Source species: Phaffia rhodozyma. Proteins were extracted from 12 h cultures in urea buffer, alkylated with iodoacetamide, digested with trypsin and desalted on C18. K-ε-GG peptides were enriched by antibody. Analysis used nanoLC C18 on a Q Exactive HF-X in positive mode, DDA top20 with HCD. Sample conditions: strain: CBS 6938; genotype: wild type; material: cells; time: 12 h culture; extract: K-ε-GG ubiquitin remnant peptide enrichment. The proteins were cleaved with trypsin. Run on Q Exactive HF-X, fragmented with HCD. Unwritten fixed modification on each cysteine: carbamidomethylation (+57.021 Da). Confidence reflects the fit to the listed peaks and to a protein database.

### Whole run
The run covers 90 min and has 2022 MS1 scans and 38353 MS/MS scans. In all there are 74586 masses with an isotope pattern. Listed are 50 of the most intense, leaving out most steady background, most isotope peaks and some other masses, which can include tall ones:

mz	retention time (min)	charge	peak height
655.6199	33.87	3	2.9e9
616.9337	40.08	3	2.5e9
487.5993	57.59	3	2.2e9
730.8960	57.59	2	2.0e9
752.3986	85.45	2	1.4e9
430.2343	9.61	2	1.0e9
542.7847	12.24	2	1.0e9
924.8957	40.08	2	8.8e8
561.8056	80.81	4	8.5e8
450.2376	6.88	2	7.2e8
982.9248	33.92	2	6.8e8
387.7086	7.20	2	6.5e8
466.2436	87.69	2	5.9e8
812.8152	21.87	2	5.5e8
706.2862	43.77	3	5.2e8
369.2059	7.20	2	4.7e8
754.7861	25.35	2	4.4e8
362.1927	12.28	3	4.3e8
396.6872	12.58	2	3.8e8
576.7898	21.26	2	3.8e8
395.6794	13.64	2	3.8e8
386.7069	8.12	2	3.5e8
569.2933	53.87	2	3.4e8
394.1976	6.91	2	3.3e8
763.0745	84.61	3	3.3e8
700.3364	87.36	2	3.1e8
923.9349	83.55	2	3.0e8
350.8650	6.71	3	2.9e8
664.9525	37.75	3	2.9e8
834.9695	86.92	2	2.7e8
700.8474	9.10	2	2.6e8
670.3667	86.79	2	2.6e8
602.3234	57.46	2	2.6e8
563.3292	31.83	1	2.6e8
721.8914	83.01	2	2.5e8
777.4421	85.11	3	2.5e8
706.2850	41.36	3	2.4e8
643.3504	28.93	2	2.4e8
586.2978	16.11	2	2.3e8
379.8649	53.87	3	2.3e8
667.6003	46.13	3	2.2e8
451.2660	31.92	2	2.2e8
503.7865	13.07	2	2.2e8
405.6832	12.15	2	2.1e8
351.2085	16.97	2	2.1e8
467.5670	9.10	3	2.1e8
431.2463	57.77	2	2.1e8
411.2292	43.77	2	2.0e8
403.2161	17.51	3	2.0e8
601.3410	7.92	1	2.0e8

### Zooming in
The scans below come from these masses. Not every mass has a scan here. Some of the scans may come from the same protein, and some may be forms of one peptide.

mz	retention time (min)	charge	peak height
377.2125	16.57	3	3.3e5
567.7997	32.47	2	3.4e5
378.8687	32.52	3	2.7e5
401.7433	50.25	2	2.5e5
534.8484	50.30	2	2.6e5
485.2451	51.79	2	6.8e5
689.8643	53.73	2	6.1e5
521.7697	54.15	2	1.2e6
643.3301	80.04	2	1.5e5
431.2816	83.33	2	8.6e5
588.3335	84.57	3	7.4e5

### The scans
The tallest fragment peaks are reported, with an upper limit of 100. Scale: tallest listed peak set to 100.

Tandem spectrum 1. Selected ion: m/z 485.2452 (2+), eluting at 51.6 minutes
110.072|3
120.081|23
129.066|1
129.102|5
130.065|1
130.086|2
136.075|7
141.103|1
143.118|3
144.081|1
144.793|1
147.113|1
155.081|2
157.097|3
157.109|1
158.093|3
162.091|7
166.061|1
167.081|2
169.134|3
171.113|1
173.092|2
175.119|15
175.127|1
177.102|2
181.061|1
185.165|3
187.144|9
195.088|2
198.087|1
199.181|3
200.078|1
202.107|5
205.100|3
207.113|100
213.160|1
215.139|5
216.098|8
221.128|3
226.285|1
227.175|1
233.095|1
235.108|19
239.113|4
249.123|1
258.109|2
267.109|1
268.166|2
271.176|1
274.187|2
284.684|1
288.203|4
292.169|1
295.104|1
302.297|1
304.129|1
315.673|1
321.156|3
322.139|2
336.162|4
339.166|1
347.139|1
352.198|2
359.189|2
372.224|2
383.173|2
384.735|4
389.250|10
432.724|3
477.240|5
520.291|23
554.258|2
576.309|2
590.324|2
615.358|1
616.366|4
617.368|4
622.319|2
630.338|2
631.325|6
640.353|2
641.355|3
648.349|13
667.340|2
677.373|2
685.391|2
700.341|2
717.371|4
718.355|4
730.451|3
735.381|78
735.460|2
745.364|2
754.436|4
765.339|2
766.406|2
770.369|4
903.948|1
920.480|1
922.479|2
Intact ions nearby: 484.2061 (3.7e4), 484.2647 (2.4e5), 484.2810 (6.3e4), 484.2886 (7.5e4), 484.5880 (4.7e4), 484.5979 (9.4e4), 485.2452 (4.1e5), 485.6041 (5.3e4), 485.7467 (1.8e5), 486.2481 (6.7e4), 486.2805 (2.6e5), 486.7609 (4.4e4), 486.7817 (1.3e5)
Peak assignments: 120.081 is immonium F, 157.109 is y1-H2O, 158.093 is y1-NH3, 175.119 is y1, 187.144 is internal-TL-CO, 198.087 is internal-SQ-H2O, 205.100 is internal-MT-CO, 207.113 is a2, 215.139 is internal-TL, 216.098 is internal-SQ, 233.095 is internal-MT, 235.108 is b2, 271.176 is y2-NH3, 288.203 is y2, 304.129 is b3-H2O, 315.673 is y5-H2O++, 322.139 is b3, 347.139 is internal-SQM, 359.189 is y6-H2O++, 372.224 is y3-NH3, 389.250 is y3, 432.724 is y7-H2O++, 520.291 is y4, 630.338 is y5-H2O, 631.325 is y5-NH3, 648.349 is y5, 717.371 is y6-H2O, 718.355 is y6-NH3, 735.381 is y6
Match: SFSQMTLR (confidence 99%)
Protein: HECT-type E3 ubiquitin transferase (A0A0F7SKR7, Phaffia rhodozyma)

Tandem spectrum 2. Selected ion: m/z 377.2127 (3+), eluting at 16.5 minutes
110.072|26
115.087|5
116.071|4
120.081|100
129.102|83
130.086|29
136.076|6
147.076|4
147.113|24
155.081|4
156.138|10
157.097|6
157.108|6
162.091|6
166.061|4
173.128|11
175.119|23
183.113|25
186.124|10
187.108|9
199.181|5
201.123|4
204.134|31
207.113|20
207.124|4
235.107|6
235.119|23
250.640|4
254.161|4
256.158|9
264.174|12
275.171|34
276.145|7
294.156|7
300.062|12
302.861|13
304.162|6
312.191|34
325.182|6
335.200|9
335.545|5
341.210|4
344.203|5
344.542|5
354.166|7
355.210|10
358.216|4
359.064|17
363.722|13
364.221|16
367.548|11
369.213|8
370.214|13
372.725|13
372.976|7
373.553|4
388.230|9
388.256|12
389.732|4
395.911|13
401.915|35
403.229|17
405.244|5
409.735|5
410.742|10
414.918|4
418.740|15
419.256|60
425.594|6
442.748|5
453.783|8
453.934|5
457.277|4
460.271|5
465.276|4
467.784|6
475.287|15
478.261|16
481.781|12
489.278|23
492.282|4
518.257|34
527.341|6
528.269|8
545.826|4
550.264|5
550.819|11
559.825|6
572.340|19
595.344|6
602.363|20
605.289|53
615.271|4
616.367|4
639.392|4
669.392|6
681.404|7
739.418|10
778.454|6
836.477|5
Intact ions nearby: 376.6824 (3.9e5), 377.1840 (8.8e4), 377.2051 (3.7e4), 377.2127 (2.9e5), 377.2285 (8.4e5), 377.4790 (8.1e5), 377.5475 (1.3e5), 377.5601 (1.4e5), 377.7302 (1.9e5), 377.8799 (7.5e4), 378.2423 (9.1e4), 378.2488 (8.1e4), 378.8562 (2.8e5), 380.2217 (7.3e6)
Peak assignments: 110.072 is immonium H, 129.102 is a2, 157.097 is b2, 157.108 is y1-H2O, 175.119 is y1, 276.145 is b3-H2O, 294.156 is b3, 325.182 is y8+++, 370.214 is y6++, 388.230 is y3, 409.735 is y7-H2O++, 418.740 is y7++, 478.261 is b9++, 489.278 is y4, 528.269 is b5, 602.363 is y5, 739.418 is y6, 836.477 is y7
Match: GVHPHLTNVR (confidence 99%)
Protein: HECT-type E3 ubiquitin transferase (A0A0F7SKR7, Phaffia rhodozyma)
Likely interfering peptide: RPTRPTKPPSLAGK, 4+, precursor 377.23. Ions: 147.113 is y1, 204.134 is y2, 254.161 is b2, 275.171 is y3, 355.210 is b3, 388.256 is y4, 475.287 is y5, 572.340 is y6, 669.392 is y7

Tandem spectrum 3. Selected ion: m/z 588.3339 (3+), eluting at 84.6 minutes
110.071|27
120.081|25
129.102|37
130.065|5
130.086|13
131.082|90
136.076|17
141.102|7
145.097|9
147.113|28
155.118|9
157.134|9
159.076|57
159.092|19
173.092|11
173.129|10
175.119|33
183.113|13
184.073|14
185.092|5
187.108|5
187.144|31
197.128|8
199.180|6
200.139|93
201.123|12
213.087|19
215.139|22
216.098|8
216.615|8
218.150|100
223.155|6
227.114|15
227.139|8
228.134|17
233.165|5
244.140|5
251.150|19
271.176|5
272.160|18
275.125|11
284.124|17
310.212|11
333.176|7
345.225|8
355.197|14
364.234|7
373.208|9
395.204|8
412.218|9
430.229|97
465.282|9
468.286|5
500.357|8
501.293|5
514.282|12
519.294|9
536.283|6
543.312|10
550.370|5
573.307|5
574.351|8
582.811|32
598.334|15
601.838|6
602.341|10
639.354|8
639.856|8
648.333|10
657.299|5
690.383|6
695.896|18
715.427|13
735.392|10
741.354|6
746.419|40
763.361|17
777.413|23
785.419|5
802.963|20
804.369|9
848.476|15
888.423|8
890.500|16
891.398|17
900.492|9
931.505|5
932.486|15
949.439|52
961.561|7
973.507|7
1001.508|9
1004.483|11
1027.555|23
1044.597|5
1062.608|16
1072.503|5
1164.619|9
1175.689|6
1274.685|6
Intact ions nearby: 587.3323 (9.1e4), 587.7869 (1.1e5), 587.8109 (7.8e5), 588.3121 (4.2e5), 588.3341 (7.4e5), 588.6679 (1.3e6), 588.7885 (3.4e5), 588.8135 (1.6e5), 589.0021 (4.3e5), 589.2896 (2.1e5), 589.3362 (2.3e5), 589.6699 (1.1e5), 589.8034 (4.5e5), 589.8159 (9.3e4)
Peak assignments: 110.071 is immonium H, 120.081 is immonium F, 129.102 is y1-H2O, 130.086 is y1-NH3, 131.082 is a2, 147.113 is y1, 159.076 is b2, 185.092 is internal-PD-CO, 187.144 is internal-LT-CO, 197.128 is internal-LT-H2O, 200.139 is y2-H2O, 201.123 is y2-NH3, 213.087 is internal-PD, 215.139 is internal-LT, 218.150 is y2, 223.155 is internal-IH-CO, 251.150 is internal-IH, 272.160 is b3, 275.125 is internal-HH, 284.124 is internal-PDA, 333.176 is y3, 355.197 is b4-H2O, 364.234 is internal-LIH, 373.208 is b4, 412.218 is y4-H2O, 430.229 is y4, 465.282 is internal-TLIH, 468.286 is b5-H2O, 501.293 is internal-LIHH, 514.282 is y9++, 543.312 is y5, 582.811 is y10++, 601.838 is b11-H2O++, 639.354 is y11++, 639.856 is y11++ iso1, 690.383 is y6, 695.896 is y12++, 746.419 is y13++, 777.413 is y7, 802.963 is y14++, 890.500 is y8, 1027.555 is y9, 1164.619 is y10
Match: SALTLIHHLSFIPDAK (confidence 99%)
Protein: HECT-type E3 ubiquitin transferase (A0A0F7SKR7, Phaffia rhodozyma)

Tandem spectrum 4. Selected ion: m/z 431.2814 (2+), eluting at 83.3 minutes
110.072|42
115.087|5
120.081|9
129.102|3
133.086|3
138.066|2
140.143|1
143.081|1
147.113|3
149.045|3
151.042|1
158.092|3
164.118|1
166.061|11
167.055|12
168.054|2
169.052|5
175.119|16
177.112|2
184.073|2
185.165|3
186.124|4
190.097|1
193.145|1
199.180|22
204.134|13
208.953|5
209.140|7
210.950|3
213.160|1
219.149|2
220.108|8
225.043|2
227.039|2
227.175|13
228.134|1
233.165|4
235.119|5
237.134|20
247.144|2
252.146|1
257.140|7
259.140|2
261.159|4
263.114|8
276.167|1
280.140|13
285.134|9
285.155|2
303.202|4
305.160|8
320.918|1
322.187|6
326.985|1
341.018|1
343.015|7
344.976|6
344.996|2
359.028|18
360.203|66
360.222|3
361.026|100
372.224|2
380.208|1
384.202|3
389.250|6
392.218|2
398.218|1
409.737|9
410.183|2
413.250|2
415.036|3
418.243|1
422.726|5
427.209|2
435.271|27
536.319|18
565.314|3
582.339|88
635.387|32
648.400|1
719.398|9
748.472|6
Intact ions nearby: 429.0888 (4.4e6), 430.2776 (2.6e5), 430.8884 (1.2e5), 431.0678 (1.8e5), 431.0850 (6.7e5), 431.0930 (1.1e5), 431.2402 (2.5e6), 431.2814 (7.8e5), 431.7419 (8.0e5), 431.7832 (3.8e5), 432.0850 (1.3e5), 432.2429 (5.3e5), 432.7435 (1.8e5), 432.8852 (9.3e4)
Peak assignments: 120.081 is immonium F, 158.092 is y1-NH3, 175.119 is y1, 199.180 is a2, 227.175 is b2, 259.140 is y2-NH3, 276.167 is y2, 372.224 is y3-NH3, 389.250 is y3, 536.319 is y4, 635.387 is y5, 748.472 is y6
Match: LLVFLTR (confidence 99%)
Protein: HECT-type E3 ubiquitin transferase (A0A0F7SKR7, Phaffia rhodozyma)

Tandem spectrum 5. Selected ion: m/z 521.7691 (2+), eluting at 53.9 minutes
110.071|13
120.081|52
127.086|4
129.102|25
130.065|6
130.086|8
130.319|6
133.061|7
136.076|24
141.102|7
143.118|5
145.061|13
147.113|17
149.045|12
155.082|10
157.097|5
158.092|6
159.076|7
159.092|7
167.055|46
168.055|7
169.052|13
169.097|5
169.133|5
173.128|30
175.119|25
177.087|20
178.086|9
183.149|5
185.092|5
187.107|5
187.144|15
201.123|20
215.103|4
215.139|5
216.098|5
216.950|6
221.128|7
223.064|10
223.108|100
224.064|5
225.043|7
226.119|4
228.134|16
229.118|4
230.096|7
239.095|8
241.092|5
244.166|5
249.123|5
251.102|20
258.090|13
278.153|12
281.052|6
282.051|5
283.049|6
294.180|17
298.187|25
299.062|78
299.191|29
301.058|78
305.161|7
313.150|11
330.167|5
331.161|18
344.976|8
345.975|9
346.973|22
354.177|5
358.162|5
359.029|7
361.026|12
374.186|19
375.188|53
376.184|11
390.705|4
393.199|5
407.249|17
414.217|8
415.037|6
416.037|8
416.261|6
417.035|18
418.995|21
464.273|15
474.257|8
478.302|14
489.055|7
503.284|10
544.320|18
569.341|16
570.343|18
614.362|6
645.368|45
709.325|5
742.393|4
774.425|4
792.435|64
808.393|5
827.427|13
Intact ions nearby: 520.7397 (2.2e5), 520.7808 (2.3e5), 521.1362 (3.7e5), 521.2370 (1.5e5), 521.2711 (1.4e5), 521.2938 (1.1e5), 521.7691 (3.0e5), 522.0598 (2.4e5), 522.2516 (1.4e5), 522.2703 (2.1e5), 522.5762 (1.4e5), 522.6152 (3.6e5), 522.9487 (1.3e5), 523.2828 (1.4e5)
Peak assignments: 120.081 is immonium F, 136.076 is immonium Y, 158.092 is y1-NH3, 175.119 is y1, 223.108 is a2, 251.102 is b2, 416.261 is y3, 544.320 is y4, 645.368 is y5, 774.425 is y6-H2O, 792.435 is y6
Match: SYFTQQLR (confidence 99%)
Protein: HECT-type E3 ubiquitin transferase (A0A0F7SKR7, Phaffia rhodozyma)

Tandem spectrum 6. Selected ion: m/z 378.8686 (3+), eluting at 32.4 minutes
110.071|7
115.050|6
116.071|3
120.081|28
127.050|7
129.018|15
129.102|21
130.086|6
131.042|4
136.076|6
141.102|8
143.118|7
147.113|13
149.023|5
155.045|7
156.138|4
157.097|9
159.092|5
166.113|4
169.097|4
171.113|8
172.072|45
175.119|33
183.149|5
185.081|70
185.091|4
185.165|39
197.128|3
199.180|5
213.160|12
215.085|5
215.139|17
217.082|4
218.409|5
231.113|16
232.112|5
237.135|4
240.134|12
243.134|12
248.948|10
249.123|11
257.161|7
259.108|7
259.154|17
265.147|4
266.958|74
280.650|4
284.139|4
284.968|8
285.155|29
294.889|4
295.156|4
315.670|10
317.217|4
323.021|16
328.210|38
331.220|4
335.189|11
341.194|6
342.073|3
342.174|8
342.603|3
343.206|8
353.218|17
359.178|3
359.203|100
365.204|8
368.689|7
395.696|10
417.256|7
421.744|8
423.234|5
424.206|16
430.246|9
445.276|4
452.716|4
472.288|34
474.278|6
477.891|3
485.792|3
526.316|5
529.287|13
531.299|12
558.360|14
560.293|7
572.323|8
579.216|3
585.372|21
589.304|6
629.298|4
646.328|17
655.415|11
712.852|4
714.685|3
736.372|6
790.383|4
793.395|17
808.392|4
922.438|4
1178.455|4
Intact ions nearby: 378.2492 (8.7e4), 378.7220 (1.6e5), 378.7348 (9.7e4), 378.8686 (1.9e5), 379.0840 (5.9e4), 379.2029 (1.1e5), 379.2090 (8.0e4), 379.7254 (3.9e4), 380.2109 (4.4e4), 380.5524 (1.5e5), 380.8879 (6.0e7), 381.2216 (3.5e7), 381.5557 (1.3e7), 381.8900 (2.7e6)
Peak assignments: 120.081 is immonium F, 175.119 is y1, 185.165 is a2, 213.160 is b2, 417.256 is y2, 452.716 is y6-H2O++, 531.299 is y3, 629.298 is y4-NH3, 646.328 is y4, 793.395 is y5, 922.438 is y6
Match: VLEFDNK[GG]R (confidence 90%)
Protein: HECT-type E3 ubiquitin transferase (A0A0F7SKR7, Phaffia rhodozyma)

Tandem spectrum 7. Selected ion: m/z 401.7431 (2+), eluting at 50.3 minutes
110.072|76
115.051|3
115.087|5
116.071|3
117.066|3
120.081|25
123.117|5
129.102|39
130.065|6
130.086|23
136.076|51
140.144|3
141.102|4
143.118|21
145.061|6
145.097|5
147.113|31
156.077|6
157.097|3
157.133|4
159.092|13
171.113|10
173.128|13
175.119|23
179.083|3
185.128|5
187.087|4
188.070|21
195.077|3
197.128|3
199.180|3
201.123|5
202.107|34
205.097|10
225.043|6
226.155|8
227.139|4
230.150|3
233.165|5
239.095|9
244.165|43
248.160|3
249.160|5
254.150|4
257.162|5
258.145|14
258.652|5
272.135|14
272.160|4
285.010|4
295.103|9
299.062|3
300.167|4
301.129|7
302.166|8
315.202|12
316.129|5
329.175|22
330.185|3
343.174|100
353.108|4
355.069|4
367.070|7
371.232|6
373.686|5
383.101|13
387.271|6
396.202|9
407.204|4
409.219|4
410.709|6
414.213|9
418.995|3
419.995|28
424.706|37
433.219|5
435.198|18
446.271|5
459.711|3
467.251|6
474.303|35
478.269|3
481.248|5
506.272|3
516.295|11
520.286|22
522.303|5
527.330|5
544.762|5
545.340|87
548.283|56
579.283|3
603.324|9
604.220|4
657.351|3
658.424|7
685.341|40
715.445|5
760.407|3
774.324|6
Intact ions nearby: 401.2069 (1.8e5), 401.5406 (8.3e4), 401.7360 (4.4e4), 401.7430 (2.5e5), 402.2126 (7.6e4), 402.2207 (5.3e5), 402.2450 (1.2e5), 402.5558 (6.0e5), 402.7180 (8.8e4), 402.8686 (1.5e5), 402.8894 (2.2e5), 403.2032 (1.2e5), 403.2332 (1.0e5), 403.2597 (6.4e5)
Peak assignments: 117.066 is a2, 145.061 is b2, 175.119 is y1, 230.150 is a3, 257.162 is y2-NH3, 258.145 is b3, 387.271 is y3, 474.303 is y4, 527.330 is y5-H2O, 545.340 is y5, 658.424 is y6, 715.445 is y7
Match: SGIASLVR (confidence 99%)
Protein: HECT-type E3 ubiquitin transferase (A0A0F7SKR7, Phaffia rhodozyma)

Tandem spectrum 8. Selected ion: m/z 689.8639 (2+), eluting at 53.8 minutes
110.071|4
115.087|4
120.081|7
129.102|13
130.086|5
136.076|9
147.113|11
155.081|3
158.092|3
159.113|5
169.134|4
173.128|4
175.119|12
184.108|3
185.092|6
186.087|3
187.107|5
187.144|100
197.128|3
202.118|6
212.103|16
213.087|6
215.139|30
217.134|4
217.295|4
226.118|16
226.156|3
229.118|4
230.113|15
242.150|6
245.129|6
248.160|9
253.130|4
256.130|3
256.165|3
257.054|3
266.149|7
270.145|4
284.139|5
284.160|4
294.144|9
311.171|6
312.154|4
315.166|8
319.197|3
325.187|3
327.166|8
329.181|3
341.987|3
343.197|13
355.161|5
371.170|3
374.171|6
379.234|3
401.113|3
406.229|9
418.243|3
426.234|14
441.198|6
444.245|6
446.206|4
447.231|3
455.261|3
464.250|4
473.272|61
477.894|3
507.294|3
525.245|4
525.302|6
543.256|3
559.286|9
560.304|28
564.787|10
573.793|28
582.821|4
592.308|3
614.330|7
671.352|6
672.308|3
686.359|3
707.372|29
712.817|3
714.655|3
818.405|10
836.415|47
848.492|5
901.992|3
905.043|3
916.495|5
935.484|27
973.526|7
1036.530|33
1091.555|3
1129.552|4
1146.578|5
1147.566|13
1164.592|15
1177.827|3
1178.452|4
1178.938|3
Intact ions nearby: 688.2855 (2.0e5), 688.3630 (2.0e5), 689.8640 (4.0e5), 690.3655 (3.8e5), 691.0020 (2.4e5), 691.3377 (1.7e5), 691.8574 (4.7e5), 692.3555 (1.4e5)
Peak assignments: 120.081 is immonium F, 129.102 is y1-H2O, 130.086 is y1-NH3, 147.113 is y1, 185.092 is internal-SP, 187.144 is a2, 197.128 is b2-H2O, 202.118 is internal-QT-CO, 212.103 is internal-QT-H2O, 215.139 is b2, 226.118 is internal-PQ, 229.118 is internal-VE, 230.113 is internal-QT, 242.150 is internal-IQ, 248.160 is y2, 311.171 is internal-QTV-H2O, 325.187 is b3-H2O, 327.166 is internal-PQT, 329.181 is internal-QTV, 343.197 is b3, 426.234 is b4-H2O, 444.245 is b4, 455.261 is y4-H2O, 473.272 is y4, 525.302 is b5-H2O, 560.304 is y5, 573.793 is y10-H2O++, 707.372 is y6, 818.405 is y7-H2O, 836.415 is y7, 935.484 is y8, 1036.530 is y9, 1146.578 is y10-H2O, 1147.566 is y10-NH3, 1164.592 is y10
Match: TIQTVEFSPQTK (confidence 99%)
Protein: HECT-type E3 ubiquitin transferase (A0A0F7SKR7, Phaffia rhodozyma)

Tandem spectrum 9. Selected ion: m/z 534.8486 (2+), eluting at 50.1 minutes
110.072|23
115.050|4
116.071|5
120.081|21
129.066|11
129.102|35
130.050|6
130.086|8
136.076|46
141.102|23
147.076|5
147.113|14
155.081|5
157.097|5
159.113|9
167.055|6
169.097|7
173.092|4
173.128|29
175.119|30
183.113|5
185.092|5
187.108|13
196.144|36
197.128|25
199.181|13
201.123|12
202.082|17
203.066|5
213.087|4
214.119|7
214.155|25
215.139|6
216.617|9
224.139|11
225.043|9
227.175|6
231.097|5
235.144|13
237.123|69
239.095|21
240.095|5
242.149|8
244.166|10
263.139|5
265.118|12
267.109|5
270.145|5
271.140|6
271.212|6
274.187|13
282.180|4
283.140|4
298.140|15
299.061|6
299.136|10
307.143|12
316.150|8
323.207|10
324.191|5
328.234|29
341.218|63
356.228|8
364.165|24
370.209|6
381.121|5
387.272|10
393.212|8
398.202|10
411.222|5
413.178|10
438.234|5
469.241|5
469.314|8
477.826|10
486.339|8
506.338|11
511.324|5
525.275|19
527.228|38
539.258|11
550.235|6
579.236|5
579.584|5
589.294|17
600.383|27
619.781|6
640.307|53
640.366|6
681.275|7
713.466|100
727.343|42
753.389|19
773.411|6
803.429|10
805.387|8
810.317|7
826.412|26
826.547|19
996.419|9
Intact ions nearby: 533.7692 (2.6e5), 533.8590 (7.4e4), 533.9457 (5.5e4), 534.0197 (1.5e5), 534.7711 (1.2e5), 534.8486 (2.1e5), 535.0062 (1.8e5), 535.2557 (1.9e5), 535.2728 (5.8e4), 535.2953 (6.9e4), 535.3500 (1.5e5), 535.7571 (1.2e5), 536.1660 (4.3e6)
Peak assignments: 175.119 is y1, 274.187 is y2, 328.234 is a2, 356.228 is b2, 387.272 is y3, 469.314 is b3, 486.339 is y4, 600.383 is y5, 713.466 is y6, 826.547 is y7
Match: K[GG]ILNVIVR (confidence 99%)
Protein: HECT-type E3 ubiquitin transferase (A0A0F7SKR7, Phaffia rhodozyma)

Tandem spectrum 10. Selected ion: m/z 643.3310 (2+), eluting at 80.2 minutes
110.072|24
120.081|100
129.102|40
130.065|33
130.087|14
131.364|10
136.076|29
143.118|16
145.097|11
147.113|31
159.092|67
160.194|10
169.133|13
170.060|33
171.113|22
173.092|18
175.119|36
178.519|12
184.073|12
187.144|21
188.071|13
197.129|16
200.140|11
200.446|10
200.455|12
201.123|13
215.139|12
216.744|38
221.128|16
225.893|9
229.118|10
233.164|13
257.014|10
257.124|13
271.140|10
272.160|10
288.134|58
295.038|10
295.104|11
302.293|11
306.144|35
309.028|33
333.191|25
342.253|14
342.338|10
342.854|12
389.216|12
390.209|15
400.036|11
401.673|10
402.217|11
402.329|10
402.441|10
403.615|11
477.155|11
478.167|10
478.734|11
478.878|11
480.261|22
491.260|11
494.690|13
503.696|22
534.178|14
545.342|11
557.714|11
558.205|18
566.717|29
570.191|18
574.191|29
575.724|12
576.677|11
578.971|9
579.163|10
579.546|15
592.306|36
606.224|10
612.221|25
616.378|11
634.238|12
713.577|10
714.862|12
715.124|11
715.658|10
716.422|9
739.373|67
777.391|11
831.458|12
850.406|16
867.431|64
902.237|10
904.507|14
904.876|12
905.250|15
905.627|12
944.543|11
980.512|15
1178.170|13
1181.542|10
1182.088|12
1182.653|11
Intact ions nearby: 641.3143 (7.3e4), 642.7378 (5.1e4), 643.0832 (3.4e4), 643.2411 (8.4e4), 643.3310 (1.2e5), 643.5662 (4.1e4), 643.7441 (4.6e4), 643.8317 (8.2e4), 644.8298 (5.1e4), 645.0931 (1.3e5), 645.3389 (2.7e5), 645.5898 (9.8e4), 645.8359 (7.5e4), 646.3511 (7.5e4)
Peak assignments: 120.081 is immonium F, 175.119 is y1, 288.134 is b3-H2O, 306.144 is b3, 333.191 is y3, 389.216 is internal-FLQ, 390.209 is y4, 491.260 is y5, 592.306 is y6, 739.373 is y7, 777.391 is b7-H2O, 850.406 is y8-NH3, 867.431 is y8, 980.512 is y9
Match: ASFLQFTTGSAR (confidence 99%)
Protein: HECT-type E3 ubiquitin transferase (A0A0F7SKR7, Phaffia rhodozyma)

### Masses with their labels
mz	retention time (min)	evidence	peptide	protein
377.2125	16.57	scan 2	GVHPHLTNVR	HECT-type E3 ubiquitin transferase (A0A0F7SKR7)
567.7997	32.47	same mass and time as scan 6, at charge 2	VLEFDNK[GG]R	HECT-type E3 ubiquitin transferase (A0A0F7SKR7)
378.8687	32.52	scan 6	VLEFDNK[GG]R	HECT-type E3 ubiquitin transferase (A0A0F7SKR7)
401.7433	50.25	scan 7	SGIASLVR	HECT-type E3 ubiquitin transferase (A0A0F7SKR7)
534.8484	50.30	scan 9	K[GG]ILNVIVR	HECT-type E3 ubiquitin transferase (A0A0F7SKR7)
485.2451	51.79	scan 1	SFSQMTLR	HECT-type E3 ubiquitin transferase (A0A0F7SKR7)
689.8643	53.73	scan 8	TIQTVEFSPQTK	HECT-type E3 ubiquitin transferase (A0A0F7SKR7)
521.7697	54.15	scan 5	SYFTQQLR	HECT-type E3 ubiquitin transferase (A0A0F7SKR7)
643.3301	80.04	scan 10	ASFLQFTTGSAR	HECT-type E3 ubiquitin transferase (A0A0F7SKR7)
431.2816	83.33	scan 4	LLVFLTR	HECT-type E3 ubiquitin transferase (A0A0F7SKR7)
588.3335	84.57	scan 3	SALTLIHHLSFIPDAK	HECT-type E3 ubiquitin transferase (A0A0F7SKR7)

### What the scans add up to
- Scans 1, 2, 3, 4, 5, 6, 7, 8, 9 and 10: 10 peptides of HECT-type E3 ubiquitin transferase (A0A0F7SKR7, Phaffia rhodozyma). These scans cover residues 74-85, 1698-1704, 2053-2062, 2938-2945, 2996-3003, 3241-3256, 3477-3484, 3503-3518 and 3807-3818 of its 3887 residues.